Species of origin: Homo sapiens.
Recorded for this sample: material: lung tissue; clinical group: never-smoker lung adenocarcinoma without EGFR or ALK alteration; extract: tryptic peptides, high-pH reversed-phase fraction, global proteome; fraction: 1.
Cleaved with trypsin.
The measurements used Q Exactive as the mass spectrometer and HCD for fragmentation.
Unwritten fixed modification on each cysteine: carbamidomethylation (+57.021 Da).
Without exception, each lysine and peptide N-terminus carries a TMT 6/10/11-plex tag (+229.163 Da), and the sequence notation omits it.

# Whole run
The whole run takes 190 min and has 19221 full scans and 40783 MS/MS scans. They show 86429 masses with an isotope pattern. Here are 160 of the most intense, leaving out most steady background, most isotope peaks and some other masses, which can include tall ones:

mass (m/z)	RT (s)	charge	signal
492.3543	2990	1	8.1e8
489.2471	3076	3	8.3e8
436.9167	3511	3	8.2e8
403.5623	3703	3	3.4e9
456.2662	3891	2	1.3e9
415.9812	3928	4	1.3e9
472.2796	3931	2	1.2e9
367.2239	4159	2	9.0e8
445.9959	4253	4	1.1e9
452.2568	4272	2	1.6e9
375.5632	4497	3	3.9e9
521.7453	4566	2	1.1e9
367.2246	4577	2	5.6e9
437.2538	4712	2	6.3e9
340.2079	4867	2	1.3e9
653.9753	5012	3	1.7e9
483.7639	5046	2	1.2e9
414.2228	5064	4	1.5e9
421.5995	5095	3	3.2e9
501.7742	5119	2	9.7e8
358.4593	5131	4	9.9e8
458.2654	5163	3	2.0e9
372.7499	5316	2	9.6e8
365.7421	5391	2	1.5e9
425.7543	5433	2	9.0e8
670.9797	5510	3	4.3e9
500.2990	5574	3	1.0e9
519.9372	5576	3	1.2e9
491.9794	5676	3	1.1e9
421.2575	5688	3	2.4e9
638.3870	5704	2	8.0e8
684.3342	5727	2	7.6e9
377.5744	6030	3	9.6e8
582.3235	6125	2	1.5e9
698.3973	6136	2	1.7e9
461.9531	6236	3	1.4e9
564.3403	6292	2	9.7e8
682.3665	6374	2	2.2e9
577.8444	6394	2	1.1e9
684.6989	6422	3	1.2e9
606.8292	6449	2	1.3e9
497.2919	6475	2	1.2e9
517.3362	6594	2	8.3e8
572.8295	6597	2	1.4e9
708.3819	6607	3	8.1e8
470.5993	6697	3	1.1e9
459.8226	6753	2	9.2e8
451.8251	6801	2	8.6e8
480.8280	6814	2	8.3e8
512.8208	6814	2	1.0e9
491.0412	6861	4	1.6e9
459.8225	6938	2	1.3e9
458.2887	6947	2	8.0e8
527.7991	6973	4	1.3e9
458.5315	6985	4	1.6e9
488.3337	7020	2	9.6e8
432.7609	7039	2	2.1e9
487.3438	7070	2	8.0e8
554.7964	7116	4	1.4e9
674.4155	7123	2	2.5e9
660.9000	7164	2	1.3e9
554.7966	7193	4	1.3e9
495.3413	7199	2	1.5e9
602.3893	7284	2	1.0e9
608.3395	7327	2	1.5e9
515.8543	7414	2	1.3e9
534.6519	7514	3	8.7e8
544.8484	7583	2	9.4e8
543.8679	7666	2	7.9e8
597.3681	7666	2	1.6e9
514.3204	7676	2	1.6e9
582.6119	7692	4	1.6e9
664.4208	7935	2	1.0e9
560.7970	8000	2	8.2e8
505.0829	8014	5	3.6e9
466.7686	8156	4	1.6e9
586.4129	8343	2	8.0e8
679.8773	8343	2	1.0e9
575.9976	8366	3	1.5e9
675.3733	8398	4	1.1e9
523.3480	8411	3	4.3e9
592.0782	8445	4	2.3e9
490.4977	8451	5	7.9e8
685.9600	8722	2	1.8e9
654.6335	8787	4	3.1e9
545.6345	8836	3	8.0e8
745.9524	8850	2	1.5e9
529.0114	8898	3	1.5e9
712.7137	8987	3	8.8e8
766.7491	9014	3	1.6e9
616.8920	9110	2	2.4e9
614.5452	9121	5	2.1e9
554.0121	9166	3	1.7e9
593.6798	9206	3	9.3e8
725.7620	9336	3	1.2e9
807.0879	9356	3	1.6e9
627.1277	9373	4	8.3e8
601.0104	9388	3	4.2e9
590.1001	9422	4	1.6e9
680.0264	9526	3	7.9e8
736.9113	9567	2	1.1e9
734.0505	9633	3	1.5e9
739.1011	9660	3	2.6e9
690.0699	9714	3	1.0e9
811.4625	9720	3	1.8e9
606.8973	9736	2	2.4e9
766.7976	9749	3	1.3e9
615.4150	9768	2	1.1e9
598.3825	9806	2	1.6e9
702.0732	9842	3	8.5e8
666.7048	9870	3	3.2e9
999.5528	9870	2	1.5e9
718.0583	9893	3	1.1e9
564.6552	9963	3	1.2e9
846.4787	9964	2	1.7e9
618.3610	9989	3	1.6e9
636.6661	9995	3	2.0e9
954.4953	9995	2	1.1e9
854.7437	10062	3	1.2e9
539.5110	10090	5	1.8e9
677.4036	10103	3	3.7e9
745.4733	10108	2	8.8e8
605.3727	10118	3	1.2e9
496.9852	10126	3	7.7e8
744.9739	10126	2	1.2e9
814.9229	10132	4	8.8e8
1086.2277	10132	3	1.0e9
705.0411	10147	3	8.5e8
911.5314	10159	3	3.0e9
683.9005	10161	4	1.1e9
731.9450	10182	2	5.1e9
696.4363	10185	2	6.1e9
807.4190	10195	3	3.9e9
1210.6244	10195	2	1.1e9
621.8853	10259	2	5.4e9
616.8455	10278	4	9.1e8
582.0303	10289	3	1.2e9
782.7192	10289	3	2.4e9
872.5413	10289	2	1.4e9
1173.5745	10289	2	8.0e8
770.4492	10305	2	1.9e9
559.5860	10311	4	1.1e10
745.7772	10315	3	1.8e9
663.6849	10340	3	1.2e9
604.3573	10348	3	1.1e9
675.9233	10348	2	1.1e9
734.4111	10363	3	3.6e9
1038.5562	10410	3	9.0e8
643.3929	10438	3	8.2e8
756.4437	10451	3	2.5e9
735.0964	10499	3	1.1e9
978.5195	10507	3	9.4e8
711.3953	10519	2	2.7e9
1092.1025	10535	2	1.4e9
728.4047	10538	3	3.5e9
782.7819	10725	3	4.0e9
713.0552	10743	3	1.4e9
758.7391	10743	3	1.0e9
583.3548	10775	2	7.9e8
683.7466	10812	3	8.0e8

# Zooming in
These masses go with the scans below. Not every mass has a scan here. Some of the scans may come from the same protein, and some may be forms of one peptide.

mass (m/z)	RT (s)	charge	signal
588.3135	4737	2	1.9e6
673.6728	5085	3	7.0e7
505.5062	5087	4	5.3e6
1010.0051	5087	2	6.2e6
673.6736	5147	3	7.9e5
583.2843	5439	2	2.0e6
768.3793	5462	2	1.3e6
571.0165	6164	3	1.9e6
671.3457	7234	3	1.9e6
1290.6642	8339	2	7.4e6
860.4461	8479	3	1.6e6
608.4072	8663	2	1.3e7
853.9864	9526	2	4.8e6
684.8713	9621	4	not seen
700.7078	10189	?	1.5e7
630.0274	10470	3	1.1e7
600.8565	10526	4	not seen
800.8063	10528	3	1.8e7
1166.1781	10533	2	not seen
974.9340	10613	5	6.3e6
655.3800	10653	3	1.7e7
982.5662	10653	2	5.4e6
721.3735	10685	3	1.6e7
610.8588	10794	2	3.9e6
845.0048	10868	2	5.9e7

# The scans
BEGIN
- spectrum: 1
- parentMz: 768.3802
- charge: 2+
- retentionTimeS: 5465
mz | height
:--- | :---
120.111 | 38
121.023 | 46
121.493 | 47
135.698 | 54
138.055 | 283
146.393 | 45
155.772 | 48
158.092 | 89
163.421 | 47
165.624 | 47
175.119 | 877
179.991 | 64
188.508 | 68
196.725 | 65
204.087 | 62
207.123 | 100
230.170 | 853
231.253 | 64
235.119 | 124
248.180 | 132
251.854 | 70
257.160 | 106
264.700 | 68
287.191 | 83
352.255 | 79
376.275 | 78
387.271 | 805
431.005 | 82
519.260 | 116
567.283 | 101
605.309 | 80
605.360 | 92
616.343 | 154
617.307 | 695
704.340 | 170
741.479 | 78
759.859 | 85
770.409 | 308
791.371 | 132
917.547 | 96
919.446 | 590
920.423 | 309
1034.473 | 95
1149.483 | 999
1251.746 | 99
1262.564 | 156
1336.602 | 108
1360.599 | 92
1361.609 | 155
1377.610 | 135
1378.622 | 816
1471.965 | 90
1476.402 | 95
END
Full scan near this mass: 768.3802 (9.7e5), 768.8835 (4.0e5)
Ions assigned: 158.09: y1-NH3, 175.12: y1, 230.17: cleaved tag, 257.16: y2-NH3, 287.19: b1, 387.27: y3, 616.34: y5, 617.31: b4, 704.34: b5, 759.86: parent-NH3++, 791.37: b6, 919.45: y8, 920.42: b7, 1149.48: b9, 1262.56: b10
Shortlist:
1. GSQDSSENDLVR (confidence 99%)

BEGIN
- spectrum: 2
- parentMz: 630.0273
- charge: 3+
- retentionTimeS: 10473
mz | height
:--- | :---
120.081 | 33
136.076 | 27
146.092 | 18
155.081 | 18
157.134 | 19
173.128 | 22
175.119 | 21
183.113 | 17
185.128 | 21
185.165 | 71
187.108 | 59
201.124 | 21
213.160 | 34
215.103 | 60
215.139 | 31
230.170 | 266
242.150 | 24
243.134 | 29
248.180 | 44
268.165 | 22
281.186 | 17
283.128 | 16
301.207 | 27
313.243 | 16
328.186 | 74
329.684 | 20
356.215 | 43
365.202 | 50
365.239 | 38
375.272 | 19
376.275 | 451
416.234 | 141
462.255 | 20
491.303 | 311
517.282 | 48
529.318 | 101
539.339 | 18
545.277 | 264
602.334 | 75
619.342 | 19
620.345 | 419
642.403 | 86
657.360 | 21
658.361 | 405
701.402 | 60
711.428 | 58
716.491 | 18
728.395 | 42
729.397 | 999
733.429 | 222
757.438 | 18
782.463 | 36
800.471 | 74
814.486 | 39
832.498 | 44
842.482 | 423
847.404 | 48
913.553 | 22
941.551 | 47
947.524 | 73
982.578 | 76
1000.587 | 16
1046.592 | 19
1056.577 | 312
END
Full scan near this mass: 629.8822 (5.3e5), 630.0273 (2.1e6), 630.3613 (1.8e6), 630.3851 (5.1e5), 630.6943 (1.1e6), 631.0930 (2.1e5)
Ions assigned: 157.13: internal LA-CO, 185.13: internal LA, 185.17: internal LV-CO, 187.11: internal VD-CO, 213.16: internal LV, 215.10: internal VD, 215.14: internal EL-CO, 230.17: cleaved tag, 243.13: internal EL, 301.21: b1, 328.19: internal LVD, 376.28: y1, 416.23: b2, 491.30: y2, 517.28: a3, 545.28: b3, 602.33: y3-H2O, 620.35: y3, 658.36: b4, 701.40: a5, 729.40: b5, 733.43: y4, 814.49: y5-H2O, 832.50: y5, 842.48: b6, 913.55: a7, 941.55: b7, 947.52: y6, 1046.59: y7, 1056.58: b8
Shortlist:
1. ADELALVDVLEDK (confidence 50%)
2. ADELALVDVIEDK (confidence 50%)
These differ only by I and L, which have the same mass.

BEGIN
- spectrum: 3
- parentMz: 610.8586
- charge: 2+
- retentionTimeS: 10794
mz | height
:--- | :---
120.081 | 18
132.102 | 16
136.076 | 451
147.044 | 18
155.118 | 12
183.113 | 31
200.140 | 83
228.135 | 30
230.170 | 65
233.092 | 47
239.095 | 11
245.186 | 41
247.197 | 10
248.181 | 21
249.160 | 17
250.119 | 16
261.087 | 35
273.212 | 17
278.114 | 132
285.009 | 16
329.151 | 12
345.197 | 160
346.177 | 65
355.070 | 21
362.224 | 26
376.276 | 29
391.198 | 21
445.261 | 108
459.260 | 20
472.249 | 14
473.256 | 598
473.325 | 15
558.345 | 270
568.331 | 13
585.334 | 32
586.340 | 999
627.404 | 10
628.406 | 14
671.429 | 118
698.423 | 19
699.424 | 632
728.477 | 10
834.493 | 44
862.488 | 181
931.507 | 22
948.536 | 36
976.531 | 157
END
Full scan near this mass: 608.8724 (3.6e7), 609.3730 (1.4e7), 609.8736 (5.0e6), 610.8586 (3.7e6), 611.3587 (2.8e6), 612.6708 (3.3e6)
Ions assigned: 132.10: y1, 136.08: imm(Y), 200.14: internal NL-CO, 228.14: internal NL, 230.17: cleaved tag, 245.19: y2, 250.12: internal YN-CO, 278.11: internal YN, 345.20: b1, 391.20: internal IYN, 445.26: a2, 473.26: b2, 558.35: a3, 568.33: b3-H2O, 586.34: b3, 671.43: a4, 699.42: b4, 834.49: a5, 862.49: b5, 948.54: a6, 976.53: b6
Shortlist:
1. DQLIYNLL (confidence 99%)

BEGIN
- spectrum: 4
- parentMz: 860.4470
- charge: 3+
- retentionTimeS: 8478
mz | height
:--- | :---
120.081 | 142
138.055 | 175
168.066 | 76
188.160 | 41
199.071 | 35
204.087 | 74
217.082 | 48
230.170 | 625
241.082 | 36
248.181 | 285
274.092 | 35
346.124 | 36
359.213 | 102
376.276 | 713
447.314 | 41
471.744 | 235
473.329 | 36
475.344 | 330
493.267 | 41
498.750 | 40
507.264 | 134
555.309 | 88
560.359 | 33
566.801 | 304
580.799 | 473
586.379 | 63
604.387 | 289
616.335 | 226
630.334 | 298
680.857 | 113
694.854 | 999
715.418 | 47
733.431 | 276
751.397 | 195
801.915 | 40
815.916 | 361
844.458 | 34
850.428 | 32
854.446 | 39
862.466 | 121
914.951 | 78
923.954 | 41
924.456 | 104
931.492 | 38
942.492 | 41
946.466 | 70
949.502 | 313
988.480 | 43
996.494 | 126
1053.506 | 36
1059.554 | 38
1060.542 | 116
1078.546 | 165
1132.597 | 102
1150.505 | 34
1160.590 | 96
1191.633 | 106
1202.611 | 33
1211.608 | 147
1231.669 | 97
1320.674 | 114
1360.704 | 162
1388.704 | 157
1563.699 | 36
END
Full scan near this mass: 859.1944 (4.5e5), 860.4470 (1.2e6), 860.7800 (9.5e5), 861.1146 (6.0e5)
Ions assigned: 120.08: imm(F), 199.07: internal ES-H2O, 217.08: internal ES, 230.17: cleaved tag, 346.12: internal ESE, 359.21: b1, 376.28: y1, 471.74: b7++, 475.34: y2, 498.75: b8-NH3++, 507.26: b8++, 555.31: b3-NH3, 580.80: b9++, 586.38: y3-H2O, 604.39: y3, 630.33: b10++, 694.85: b11++, 715.42: y4-H2O, 733.43: y4, 751.40: b12++, 815.92: b13++, 844.46: y5-H2O, 850.43: b14-H2O++, 854.45: parent-H2O+++, 862.47: y5, 914.95: b15-H2O++, 923.95: b15++, 931.49: y6-H2O, 942.49: b7, 949.50: y6, 988.48: b16++, 996.49: b8-NH3, 1060.54: y7-H2O, 1078.55: y7, 1132.60: a9, 1160.59: b9, 1191.63: y8, 1320.67: y9, 1360.70: a11, 1388.70: b11
Shortlist:
1. EGRPSGEAFVELESEEEVK (confidence 99%)

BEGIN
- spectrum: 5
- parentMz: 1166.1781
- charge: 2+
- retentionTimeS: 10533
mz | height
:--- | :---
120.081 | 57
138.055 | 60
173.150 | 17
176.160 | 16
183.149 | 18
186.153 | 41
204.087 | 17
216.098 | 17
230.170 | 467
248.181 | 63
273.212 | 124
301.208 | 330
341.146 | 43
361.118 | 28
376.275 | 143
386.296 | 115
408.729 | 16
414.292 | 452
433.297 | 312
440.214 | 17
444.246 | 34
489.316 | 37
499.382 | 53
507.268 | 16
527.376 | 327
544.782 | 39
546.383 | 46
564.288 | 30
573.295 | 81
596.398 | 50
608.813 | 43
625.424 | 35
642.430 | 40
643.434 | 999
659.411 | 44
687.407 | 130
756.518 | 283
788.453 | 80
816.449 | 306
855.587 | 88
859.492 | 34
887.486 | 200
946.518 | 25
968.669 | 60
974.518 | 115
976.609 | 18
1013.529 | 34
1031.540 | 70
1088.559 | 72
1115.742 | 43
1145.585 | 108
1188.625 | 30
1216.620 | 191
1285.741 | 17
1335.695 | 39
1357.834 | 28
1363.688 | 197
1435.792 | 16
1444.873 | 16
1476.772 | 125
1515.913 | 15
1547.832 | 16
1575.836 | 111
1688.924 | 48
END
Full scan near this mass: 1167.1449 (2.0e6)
Ions assigned: 120.08: imm(F), 216.10: internal ASG, 230.17: cleaved tag, 273.21: a1, 301.21: b1, 361.12: internal CEA, 376.28: y1, 386.30: a2, 414.29: b2, 433.30: y2, 499.38: a3, 527.38: b3, 546.38: y3, 625.42: y4-H2O, 643.43: y4, 659.41: a4, 687.41: b4, 756.52: y5, 788.45: a5, 816.45: b5, 855.59: y6, 859.49: a6, 887.49: b6, 946.52: a7, 968.67: y7, 974.52: b7, 1013.53: b8-H2O, 1031.54: b8, 1088.56: b9, 1115.74: y8, 1145.59: b10, 1188.63: a11, 1216.62: b11, 1335.70: a12, 1357.83: y12, 1363.69: b12, 1444.87: y13, 1476.77: b13, 1515.91: y14, 1575.84: b14, 1688.92: b15
Shortlist:
1. ALICEASGGGAFLVLPLGK (confidence 99%)

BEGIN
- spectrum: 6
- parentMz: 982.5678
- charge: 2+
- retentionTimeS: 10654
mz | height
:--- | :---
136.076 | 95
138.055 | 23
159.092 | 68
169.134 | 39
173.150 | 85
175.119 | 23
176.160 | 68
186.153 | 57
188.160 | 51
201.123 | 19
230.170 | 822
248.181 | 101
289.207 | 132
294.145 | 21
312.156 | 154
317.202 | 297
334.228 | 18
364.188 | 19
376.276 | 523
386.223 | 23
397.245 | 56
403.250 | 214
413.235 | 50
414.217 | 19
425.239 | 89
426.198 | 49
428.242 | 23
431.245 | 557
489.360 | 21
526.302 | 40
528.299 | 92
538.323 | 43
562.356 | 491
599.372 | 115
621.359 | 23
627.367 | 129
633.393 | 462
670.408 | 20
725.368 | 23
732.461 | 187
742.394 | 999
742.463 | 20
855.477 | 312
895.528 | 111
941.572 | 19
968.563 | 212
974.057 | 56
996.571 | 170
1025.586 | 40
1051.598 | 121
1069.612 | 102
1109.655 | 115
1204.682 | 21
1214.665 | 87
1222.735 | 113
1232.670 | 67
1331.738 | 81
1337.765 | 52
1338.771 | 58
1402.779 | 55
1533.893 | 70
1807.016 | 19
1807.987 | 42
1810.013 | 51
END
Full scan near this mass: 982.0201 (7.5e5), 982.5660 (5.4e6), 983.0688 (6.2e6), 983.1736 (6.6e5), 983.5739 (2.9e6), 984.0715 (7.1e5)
Ions assigned: 136.08: imm(Y), 159.09: imm(W), 230.17: cleaved tag, 289.21: a1, 312.16: internal PVD, 317.20: b1, 364.19: internal TYV, 376.28: y1, 403.25: a2, 413.24: b2-H2O, 414.22: b2-NH3, 425.24: internal PVDI, 426.20: internal NPVD, 431.25: b2, 528.30: b3, 538.32: internal PVDIL, 562.36: y2, 599.37: a4, 627.37: b4, 633.39: y3, 725.37: b5-NH3, 732.46: y4, 742.39: b5, 855.48: b6, 895.53: y5, 968.56: b7, 974.06: parent-NH3++, 996.57: y6, 1051.60: b8-H2O, 1069.61: b8, 1109.66: y7, 1204.68: a9, 1214.67: b9-H2O, 1222.74: y8, 1232.67: b9, 1331.74: b10, 1337.77: y9, 1338.77: y9 isotope, 1402.78: b11, 1533.89: y11
Shortlist:
1. SNPVDILTYVAWK (confidence 99%)

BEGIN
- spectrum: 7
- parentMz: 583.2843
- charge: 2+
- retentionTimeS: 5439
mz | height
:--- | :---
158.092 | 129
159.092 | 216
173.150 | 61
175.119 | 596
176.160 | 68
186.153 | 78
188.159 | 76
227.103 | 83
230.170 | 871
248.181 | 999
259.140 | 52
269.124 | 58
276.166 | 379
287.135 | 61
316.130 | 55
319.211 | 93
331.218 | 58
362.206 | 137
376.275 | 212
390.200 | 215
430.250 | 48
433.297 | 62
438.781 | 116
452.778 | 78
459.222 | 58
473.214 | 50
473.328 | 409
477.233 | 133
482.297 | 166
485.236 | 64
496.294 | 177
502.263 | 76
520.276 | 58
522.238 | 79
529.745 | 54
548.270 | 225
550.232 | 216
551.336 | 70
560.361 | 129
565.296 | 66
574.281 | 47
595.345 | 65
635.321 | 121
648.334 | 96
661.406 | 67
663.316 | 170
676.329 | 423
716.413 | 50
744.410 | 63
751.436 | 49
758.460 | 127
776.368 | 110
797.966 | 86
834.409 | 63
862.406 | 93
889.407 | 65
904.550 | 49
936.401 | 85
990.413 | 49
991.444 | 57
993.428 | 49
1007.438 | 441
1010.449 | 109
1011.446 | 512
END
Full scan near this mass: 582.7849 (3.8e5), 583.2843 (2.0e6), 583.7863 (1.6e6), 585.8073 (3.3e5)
Ions assigned: 158.09: y1-NH3, 159.09: imm(W), 175.12: y1, 230.17: cleaved tag, 287.14: y2-NH3, 362.21: a1, 390.20: b1, 459.22: b2-H2O, 473.21: y3-NH3, 477.23: b2, 520.28: a3, 548.27: b3, 574.28: parent-H2O++, 648.33: a4, 676.33: b4, 776.37: y6, 834.41: a5, 862.41: b5, 991.44: b6
Shortlist:
1. CSAQWER (confidence 98%)

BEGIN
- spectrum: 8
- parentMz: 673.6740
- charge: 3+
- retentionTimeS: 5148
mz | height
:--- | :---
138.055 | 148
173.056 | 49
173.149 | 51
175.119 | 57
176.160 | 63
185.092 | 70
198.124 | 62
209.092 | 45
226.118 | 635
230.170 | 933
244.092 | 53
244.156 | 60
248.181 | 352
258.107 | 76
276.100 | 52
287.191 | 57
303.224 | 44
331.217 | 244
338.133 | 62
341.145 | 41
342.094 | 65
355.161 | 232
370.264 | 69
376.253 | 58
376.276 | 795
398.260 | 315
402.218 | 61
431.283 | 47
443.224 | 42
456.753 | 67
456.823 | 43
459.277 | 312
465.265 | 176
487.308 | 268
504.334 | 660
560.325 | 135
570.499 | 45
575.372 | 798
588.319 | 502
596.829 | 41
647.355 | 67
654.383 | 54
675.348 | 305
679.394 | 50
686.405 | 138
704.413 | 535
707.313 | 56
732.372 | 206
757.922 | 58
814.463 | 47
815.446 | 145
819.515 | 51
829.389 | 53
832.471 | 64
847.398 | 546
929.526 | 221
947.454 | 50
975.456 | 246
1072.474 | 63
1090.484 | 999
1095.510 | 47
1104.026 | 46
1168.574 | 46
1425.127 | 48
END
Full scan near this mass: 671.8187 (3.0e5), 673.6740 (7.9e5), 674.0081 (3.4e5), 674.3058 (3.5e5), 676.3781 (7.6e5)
Ions assigned: 173.06: internal GD, 198.12: internal PQ-CO, 226.12: internal PQ, 230.17: cleaved tag, 244.09: internal DQ, 244.16: y2-NH3++, 258.11: internal QE, 303.22: a1, 331.22: b1, 341.15: internal QDP, 355.16: internal PQE, 376.28: y1, 431.28: a2, 456.75: y6-NH3++, 459.28: b2, 465.27: y6++, 487.31: y2-NH3, 504.33: y2, 560.33: a3, 575.37: y3, 588.32: b3, 647.36: a4, 675.35: b4, 686.41: y4-H2O, 704.41: y4, 732.37: b5, 814.46: y5-H2O, 815.45: y5-NH3, 829.39: b6-H2O, 832.47: y5, 847.40: b6, 929.53: y6, 975.46: b7, 1072.47: b8-H2O, 1090.48: b8
Shortlist:
1. TQESGDQDPQEAQK (confidence 99%)

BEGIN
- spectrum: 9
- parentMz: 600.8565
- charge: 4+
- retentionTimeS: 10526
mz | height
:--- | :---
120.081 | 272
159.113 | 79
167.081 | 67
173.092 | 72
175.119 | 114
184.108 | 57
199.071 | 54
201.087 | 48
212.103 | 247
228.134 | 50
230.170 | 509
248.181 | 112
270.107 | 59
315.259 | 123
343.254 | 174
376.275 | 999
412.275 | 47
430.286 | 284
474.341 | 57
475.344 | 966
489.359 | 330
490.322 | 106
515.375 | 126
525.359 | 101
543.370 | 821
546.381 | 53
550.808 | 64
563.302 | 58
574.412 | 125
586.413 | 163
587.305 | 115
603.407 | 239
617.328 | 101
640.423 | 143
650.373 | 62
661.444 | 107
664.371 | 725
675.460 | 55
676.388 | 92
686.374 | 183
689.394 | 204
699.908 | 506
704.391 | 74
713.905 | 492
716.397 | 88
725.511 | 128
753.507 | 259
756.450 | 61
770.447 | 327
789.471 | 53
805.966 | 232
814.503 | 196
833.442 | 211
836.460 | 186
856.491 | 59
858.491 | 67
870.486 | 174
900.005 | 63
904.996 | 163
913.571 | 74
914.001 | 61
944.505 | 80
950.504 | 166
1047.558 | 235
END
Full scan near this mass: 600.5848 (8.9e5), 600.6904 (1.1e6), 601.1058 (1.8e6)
Ions assigned: 173.09: internal AE-CO, 201.09: internal AE, 228.13: internal LN, 230.17: cleaved tag, 315.26: a1, 343.25: b1, 376.28: y1, 475.34: y2, 550.81: b7++, 574.41: y3, 617.33: b3, 661.44: y4, 664.37: b9++, 713.91: b10++, 716.40: b4, 770.45: b11++, 805.97: b12++, 870.49: b13++, 905.00: b14-H2O++, 914.00: b14++, 944.51: b6
Shortlist:
1. LCNVLDRLNVIAESVVK (confidence 99%)

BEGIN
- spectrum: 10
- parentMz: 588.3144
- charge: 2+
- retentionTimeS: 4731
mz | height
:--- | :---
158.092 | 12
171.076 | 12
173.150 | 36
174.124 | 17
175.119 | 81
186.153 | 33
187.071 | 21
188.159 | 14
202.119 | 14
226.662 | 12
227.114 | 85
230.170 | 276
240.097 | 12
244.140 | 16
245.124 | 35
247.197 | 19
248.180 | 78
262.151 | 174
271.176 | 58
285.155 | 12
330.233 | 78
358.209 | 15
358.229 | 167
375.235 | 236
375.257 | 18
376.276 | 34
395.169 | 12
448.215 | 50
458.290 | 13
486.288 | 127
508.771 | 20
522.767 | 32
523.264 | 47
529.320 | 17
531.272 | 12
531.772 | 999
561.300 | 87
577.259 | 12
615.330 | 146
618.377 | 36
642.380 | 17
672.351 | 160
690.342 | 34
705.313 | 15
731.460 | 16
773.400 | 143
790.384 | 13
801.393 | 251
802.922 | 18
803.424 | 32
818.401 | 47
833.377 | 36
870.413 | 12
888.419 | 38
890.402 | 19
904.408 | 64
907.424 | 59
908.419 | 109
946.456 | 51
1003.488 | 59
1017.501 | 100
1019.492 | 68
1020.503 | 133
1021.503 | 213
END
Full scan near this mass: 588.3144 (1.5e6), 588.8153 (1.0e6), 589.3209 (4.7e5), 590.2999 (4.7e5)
Ions assigned: 230.17: cleaved tag, 271.18: y2-NH3, 330.23: a1, 358.21: y3-NH3, 358.23: b1, 375.24: y3, 458.29: a2, 486.29: b2, 522.77: b7++, 561.30: y5, 615.33: b3, 672.35: b4, 690.34: y6, 773.40: a5, 801.39: b5, 818.40: y7, 870.41: b6-H2O, 888.42: b6
Shortlist:
1. QQEGESRL (confidence 99%)

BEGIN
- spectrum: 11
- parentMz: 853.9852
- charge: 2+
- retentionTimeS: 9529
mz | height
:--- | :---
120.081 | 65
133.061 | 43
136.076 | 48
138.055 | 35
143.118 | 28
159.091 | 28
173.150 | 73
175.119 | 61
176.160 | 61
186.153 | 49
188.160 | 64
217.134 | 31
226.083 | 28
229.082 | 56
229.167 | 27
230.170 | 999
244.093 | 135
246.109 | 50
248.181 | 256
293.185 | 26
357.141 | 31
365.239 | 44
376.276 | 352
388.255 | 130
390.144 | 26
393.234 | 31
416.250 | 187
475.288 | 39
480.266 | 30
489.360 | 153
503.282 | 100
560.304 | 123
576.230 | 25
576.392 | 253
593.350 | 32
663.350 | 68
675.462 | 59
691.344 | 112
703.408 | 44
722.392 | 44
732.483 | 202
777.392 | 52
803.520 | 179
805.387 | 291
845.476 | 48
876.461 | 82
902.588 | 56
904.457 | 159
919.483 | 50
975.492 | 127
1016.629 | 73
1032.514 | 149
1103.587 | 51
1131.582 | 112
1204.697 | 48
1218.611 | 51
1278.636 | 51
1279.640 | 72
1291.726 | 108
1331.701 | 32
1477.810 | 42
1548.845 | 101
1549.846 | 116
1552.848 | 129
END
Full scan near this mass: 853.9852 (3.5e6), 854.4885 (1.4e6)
Ions assigned: 159.09: imm(W), 230.17: cleaved tag, 376.28: y1, 388.26: a1, 390.14: internal SGMN, 416.25: b1, 475.29: a2, 489.36: y2, 503.28: b2, 560.30: b3, 576.39: y3, 663.35: a4, 675.46: y4, 691.34: b4, 732.48: y5, 777.39: a5, 803.52: y6, 805.39: b5, 845.48: parent-NH3++, 876.46: a6, 902.59: y7, 904.46: b6, 975.49: b7, 1016.63: y8, 1032.51: b8, 1103.59: a9, 1131.58: b9, 1204.70: y10, 1218.61: b10, 1291.73: y11, 1331.70: b11
Shortlist:
1. WSGMNVAGVSLK (confidence 99%)

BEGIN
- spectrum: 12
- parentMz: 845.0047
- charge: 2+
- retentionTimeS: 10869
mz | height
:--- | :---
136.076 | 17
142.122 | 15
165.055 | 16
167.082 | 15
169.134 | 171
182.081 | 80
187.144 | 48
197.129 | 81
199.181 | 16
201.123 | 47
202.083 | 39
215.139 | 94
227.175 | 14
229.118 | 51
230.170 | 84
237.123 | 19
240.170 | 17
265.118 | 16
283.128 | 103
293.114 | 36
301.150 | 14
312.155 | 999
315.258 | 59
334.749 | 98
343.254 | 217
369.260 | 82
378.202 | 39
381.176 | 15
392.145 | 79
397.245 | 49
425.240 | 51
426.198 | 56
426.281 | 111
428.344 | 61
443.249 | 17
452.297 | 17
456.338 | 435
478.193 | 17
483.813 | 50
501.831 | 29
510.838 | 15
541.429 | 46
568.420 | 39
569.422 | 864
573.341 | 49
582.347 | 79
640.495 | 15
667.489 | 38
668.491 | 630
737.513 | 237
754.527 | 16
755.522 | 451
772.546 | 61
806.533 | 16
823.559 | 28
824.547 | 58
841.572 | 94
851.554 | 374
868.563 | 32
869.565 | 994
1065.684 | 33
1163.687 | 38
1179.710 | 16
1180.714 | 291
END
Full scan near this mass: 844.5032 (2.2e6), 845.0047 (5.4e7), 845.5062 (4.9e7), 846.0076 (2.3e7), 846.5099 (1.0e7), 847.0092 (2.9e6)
Ions assigned: 136.08: imm(Y), 169.13: internal PV-CO, 182.08: y1, 187.14: internal LT-CO, 197.13: internal PV, 199.18: internal LI-CO, 201.12: internal DI-CO, 202.08: internal SN, 215.14: internal LT, 227.18: internal LI, 229.12: internal DI, 230.17: cleaved tag, 265.12: y2-H2O, 283.13: y2, 301.15: internal VSN, 312.16: internal PVD, 315.26: a1, 343.25: b1, 378.20: y3-H2O, 425.24: internal PVDI, 426.20: internal NPVD, 428.34: a2, 443.25: internal DILT, 456.34: b2, 541.43: a3, 569.42: b3, 640.50: a4, 668.49: b4, 737.51: b5-H2O, 755.52: b5, 841.57: a6, 851.55: b6-H2O, 869.57: b6, 1065.68: b8, 1163.69: b9-NH3, 1180.71: b9
Shortlist:
1. LLIVSNPVDILTY (confidence 80%)
2. LIIVSNPVDILTY (confidence 20%)
These differ only by I and L, which have the same mass.

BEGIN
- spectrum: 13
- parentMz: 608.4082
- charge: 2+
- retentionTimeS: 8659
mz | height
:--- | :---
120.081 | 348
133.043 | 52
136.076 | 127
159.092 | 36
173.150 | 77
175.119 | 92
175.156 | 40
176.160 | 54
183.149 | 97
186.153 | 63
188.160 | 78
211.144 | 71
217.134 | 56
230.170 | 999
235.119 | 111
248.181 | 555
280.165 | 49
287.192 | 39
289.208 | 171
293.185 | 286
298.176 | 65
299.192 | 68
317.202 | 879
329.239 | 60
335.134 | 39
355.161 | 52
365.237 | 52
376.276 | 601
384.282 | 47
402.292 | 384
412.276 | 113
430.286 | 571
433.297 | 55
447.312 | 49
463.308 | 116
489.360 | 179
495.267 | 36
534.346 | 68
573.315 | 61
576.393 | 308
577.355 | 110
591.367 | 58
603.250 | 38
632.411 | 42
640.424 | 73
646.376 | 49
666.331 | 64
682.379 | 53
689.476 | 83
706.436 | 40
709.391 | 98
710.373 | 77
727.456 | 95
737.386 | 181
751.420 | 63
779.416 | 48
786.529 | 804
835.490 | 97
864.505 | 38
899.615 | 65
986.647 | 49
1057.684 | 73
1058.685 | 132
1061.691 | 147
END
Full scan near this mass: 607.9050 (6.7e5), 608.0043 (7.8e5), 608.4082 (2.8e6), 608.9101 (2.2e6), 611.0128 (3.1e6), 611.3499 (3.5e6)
Ions assigned: 183.15: internal IP-CO, 211.14: internal IP, 230.17: cleaved tag, 280.17: internal PLS-H2O, 289.21: a1, 298.18: internal PLS, 317.20: b1, 376.28: y1, 402.29: a2, 412.28: b2-H2O, 430.29: b2, 489.36: y2, 576.39: y3, 640.42: b4, 689.48: y4, 727.46: b5, 786.53: y5, 899.62: y6
Shortlist:
1. SIPLSIK (confidence 80%)
2. SLPLSLK (confidence 20%)
These differ only by I and L, which have the same mass.

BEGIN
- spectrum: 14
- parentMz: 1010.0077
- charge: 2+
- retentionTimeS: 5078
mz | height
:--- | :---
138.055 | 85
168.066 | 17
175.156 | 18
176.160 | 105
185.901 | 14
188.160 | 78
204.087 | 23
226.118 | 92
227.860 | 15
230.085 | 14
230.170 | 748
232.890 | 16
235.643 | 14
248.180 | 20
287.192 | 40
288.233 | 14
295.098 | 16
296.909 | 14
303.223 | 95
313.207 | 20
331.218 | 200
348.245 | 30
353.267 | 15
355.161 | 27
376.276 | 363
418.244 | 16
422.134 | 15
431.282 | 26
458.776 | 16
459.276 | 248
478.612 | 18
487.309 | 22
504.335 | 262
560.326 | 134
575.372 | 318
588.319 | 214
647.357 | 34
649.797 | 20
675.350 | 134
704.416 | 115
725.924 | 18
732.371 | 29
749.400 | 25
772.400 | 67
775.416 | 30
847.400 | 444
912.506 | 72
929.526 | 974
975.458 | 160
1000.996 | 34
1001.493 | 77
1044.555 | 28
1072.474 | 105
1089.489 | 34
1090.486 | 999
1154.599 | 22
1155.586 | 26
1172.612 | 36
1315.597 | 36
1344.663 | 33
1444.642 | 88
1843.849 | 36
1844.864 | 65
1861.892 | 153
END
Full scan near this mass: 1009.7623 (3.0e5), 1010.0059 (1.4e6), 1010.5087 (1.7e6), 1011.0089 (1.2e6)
The same neutral mass as scan 8, at another charge. Shared peaks include scan 8's b6, b7, b8, y1, y2, y3, y4 and y6.
Ions assigned: 226.12: internal PQ, 230.17: cleaved tag, 303.22: a1, 331.22: b1, 355.16: internal PQE, 376.28: y1, 431.28: a2, 459.28: b2, 487.31: y2-NH3, 504.34: y2, 560.33: a3, 575.37: y3, 588.32: b3, 647.36: a4, 675.35: b4, 704.42: y4, 732.37: b5, 847.40: b6, 912.51: y6-NH3, 929.53: y6, 975.46: b7, 1001.00: parent-H2O++, 1001.49: parent-NH3++, 1044.56: y7, 1072.47: b8-H2O, 1090.49: b8, 1154.60: y8-H2O, 1155.59: y8-NH3, 1172.61: y8, 1315.60: b10, 1344.66: y10, 1444.64: b11
Shortlist:
1. TQESGDQDPQEAQK (confidence 99%)

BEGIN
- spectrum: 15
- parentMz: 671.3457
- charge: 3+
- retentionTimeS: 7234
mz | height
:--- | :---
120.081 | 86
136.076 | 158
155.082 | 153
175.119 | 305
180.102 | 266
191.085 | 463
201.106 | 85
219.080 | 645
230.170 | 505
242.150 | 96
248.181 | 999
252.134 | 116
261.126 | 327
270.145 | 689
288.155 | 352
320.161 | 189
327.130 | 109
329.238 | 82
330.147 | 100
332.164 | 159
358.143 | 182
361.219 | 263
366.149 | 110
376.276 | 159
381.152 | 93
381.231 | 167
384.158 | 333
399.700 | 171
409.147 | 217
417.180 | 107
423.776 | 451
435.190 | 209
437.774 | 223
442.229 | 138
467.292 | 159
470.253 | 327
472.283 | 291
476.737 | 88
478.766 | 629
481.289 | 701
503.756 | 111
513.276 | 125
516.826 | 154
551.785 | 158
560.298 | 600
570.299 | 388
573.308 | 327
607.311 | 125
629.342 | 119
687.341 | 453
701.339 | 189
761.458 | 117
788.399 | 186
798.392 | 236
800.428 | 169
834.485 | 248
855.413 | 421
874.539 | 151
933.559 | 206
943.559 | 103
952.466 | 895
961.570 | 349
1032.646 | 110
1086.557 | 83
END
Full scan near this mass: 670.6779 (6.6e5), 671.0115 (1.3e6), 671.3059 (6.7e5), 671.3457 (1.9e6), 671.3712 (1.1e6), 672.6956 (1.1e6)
Ions assigned: 136.08: imm(Y), 175.12: y1, 230.17: cleaved tag, 329.24: b1, 361.22: y3, 573.31: b3, 687.34: y6, 788.40: b5, 800.43: y7
Shortlist:
1. VEDTNM[+15.9949]IYIPNDSVR selected as M+1 (confidence 50%)
2. other (confidence 50%)

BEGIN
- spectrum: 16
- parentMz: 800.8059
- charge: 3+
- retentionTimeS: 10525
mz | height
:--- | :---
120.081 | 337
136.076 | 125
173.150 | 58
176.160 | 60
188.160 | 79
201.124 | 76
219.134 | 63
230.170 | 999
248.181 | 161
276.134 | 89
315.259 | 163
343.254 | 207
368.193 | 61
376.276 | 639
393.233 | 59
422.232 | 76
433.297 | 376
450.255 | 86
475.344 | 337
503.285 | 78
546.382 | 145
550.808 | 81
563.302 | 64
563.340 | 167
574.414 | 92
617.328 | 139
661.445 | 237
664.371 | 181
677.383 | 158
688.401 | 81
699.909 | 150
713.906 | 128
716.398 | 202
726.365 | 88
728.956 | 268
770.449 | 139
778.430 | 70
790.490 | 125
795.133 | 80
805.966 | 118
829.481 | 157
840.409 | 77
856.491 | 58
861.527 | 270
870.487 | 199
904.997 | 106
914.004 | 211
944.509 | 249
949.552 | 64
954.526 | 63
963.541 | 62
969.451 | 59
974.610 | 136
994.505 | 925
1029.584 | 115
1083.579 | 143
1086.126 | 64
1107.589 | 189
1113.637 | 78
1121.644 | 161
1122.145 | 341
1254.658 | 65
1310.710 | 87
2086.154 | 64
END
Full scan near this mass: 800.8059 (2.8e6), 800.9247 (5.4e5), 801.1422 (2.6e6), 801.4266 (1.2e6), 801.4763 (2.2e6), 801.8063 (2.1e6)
The same neutral mass as scan 9, at another charge and at about the same time. The peaks in common include scan 9's b11++, b12++, b13++, b14++, y1, y2, y3 and y4.
Ions assigned: 230.17: cleaved tag, 315.26: a1, 343.25: b1, 376.28: y1, 475.34: y2, 503.29: b2, 550.81: b7++, 574.41: y3, 617.33: b3, 661.45: y4, 664.37: b9++, 688.40: a4, 713.91: b10++, 716.40: b4, 728.96: y11++, 770.45: b11++, 790.49: y5, 795.13: parent-NH3+++, 805.97: b12++, 829.48: b5, 861.53: y6, 870.49: b13++, 905.00: b14-H2O++, 914.00: b14++, 944.51: b6, 954.53: b15-H2O++, 963.54: b15++, 974.61: y7, 1029.58: y16++, 1083.58: b7-NH3, 1310.71: b9-NH3
Shortlist:
1. LCNVLDRLNVIAESVVK (confidence 99%)

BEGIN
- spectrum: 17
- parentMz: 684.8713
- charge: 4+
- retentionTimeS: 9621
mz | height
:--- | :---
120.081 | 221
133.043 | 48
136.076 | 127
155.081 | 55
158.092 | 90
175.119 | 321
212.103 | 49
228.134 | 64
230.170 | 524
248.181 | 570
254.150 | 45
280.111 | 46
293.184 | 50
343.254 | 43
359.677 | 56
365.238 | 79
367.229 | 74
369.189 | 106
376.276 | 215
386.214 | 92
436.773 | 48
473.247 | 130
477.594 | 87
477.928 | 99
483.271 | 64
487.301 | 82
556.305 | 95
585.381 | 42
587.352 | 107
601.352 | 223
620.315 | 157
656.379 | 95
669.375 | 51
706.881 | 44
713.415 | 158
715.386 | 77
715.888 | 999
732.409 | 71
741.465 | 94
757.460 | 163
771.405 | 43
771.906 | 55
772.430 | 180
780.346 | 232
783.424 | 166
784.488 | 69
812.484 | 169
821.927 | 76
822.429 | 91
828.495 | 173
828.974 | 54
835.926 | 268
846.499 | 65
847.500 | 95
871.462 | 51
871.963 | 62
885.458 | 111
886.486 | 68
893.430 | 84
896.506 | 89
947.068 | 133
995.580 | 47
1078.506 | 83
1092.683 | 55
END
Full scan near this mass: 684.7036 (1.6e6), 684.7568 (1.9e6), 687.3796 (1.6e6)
Ions assigned: no assignments
Shortlist: no confident match

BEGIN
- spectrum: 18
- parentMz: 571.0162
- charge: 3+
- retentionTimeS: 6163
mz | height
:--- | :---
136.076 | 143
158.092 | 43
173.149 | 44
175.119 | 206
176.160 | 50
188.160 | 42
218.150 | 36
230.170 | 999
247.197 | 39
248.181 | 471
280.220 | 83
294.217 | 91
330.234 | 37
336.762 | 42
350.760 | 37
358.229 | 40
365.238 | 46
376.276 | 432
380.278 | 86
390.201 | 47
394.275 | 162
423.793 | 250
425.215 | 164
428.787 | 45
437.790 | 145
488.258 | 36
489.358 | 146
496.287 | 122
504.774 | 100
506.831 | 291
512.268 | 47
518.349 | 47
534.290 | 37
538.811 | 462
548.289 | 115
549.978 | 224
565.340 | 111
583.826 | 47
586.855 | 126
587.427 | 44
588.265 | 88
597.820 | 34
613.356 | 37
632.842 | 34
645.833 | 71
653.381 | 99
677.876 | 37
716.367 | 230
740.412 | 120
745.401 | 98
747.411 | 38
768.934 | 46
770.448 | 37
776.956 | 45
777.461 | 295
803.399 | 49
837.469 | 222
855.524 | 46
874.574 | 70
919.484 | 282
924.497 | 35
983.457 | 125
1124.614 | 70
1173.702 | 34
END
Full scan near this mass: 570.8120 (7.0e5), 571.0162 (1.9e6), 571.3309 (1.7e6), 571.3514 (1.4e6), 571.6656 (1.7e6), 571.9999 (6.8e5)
Ions assigned: 136.08: imm(Y), 230.17: cleaved tag, 294.22: b1++, 350.76: b2++, 376.28: y1, 394.28: b3++, 428.79: b4-H2O++, 437.79: b4++, 565.34: parent-NH3+++, 586.86: b7++, 587.43: b1, 653.38: y3, 740.41: y4, 837.47: y5, 874.57: b4, 924.50: y6, 1124.61: y8
Shortlist:
1. KLSSPSNYK (confidence 99%)

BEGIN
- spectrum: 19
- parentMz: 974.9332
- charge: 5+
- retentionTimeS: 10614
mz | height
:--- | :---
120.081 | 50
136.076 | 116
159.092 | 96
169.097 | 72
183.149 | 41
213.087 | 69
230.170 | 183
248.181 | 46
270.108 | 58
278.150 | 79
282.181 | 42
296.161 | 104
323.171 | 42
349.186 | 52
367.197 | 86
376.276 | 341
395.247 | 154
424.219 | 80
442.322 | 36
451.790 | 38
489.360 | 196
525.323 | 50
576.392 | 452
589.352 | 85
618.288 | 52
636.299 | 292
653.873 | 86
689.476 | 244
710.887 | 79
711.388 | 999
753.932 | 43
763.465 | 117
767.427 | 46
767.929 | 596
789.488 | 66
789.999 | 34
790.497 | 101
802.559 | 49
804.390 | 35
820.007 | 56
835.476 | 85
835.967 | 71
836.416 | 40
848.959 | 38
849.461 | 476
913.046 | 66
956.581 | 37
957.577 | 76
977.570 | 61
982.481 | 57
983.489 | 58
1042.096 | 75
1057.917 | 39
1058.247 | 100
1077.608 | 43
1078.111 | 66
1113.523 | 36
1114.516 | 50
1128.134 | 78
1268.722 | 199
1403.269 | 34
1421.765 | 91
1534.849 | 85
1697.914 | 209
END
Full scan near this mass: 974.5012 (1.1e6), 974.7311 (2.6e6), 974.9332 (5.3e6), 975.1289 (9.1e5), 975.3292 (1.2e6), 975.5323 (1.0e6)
Ions assigned: 120.08: imm(F), 136.08: imm(Y), 159.09: imm(W), 169.10: internal PA, 213.09: internal PD, 230.17: cleaved tag, 270.11: internal GPD, 278.15: internal PPT-H2O, 282.18: internal PAL, 296.16: internal PPT, 367.20: internal PPTA, 376.28: y1, 395.25: b3++, 424.22: internal PPTAG, 451.79: b4++, 489.36: y2, 525.32: b5++, 576.39: y3, 589.35: b6++, 653.87: b7++, 689.48: y4, 711.39: b8++, 763.47: y13++, 767.93: b9++, 789.49: b3, 790.50: b3 isotope, 802.56: y5, 820.01: y14++, 849.46: b10++, 913.05: y15++, 977.57: y16++, 1042.10: y17++, 1057.92: y29+++, 1058.25: y29+++ isotope, 1077.61: y18++, 1078.11: y18++ isotope, 1128.13: y19++, 1268.72: y22++, 1403.27: y25++, 1421.77: b8, 1534.85: b9, 1697.91: b10
Shortlist:
1. KSDLFQEDLYPPTAGPDPALTAEEWLGGRDAGPLLISLK selected as M+2 (confidence 99%)

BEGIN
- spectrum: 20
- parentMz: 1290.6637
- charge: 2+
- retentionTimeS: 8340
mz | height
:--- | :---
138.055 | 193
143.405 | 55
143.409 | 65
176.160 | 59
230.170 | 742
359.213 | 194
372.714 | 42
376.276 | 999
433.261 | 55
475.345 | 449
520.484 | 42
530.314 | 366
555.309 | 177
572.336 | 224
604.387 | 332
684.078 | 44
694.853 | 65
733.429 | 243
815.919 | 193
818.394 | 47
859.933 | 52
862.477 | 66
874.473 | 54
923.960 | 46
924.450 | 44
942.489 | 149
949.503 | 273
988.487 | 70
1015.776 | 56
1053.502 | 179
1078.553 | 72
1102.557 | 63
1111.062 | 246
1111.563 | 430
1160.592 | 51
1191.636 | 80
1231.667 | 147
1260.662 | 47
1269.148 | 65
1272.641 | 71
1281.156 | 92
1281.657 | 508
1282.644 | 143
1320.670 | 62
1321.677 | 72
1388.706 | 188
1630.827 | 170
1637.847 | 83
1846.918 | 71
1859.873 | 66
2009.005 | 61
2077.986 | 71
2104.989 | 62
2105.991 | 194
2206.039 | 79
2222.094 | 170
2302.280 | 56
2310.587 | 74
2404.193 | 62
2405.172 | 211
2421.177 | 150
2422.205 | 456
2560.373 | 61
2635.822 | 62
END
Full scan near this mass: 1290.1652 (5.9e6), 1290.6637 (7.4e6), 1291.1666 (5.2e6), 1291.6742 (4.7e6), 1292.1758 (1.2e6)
Ions assigned: 230.17: cleaved tag, 359.21: b1, 376.28: y1, 475.35: y2, 555.31: b3-NH3, 572.34: b3, 604.39: y3, 694.85: b11++, 733.43: y4, 815.92: b13++, 862.48: y5, 923.96: b15++, 942.49: b7, 949.50: y6, 988.49: b16++, 1078.55: y7, 1102.56: y18-NH3++, 1111.06: y18++, 1111.56: y18++ isotope, 1160.59: b9, 1191.64: y8, 1281.16: parent-H2O++, 1281.66: parent-NH3++, 1320.67: y9, 1321.68: y9 isotope, 1388.71: b11, 1630.83: b13, 1637.85: y12, 1846.92: b15, 2104.99: b17, 2105.99: b17 isotope
Shortlist:
1. EGRPSGEAFVELESEEEVK selected as M+1 (confidence 99%)

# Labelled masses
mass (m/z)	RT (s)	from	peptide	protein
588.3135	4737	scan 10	QQEGESRL	LDHA (or a close relative)
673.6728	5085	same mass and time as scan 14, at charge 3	TQESGDQDPQEAQK	LAD1
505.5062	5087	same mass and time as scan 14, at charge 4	TQESGDQDPQEAQK	LAD1
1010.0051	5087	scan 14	TQESGDQDPQEAQK	LAD1
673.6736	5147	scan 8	TQESGDQDPQEAQK	LAD1
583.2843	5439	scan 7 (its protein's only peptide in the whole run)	CSAQWER	CPT1A (rests on one peptide)
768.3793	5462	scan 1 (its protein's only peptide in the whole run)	GSQDSSENDLVR	VILL (rests on one peptide)
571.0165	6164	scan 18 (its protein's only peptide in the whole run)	KLSSPSNYK	IFIT5 (rests on one peptide)
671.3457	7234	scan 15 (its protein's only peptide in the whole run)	VEDTNM[+15.9949]IYIPNDSVR selected as M+1 (only a guess)	FIG4, if the peptide is right (rests on one peptide)
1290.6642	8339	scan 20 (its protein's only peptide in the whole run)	EGRPSGEAFVELESEEEVK selected as M+1	HNRNPH2 (rests on one peptide)
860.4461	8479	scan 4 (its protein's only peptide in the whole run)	EGRPSGEAFVELESEEEVK	HNRNPH2 (rests on one peptide)
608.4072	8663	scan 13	SIPLSIK (I or L uncertain)	UBE2O (or a close relative)
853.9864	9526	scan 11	WSGMNVAGVSLK	LDHA
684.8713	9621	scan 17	unknown	-
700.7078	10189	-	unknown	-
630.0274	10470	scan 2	ADELALVDVLEDK (I or L uncertain)	LDHA (or a close relative)
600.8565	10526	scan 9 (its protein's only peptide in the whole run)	LCNVLDRLNVIAESVVK	FIG4 (rests on one peptide)
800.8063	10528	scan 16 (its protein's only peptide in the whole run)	LCNVLDRLNVIAESVVK	FIG4 (rests on one peptide)
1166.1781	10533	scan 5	ALICEASGGGAFLVLPLGK	CORO1A
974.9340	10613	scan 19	KSDLFQEDLYPPTAGPDPALTAEEWLGGRDAGPLLISLK selected as M+2	CORO1A
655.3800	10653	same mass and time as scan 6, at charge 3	SNPVDILTYVAWK	LDHA (or a close relative)
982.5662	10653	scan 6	SNPVDILTYVAWK	LDHA (or a close relative)
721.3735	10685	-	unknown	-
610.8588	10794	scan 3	DQLIYNLL	LDHA
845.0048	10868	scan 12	LLIVSNPVDILTY (I or L uncertain)	LDHA (or a close relative)

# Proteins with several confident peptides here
- Scans 2, 3, 6, 10, 11 and 12: 6 peptides of L-lactate dehydrogenase A chain (LDHA, P00338). These scans cover residues 6-13, 45-57, 100-107, 133-149 and 201-212 of its 332 residues. 4 of the peptides could also come from a close relative.
- Scans 5 and 19: 2 peptides of Coronin-1A (CORO1A, P31146). These scans cover residues 48-66 and 355-393 of its 461 residues.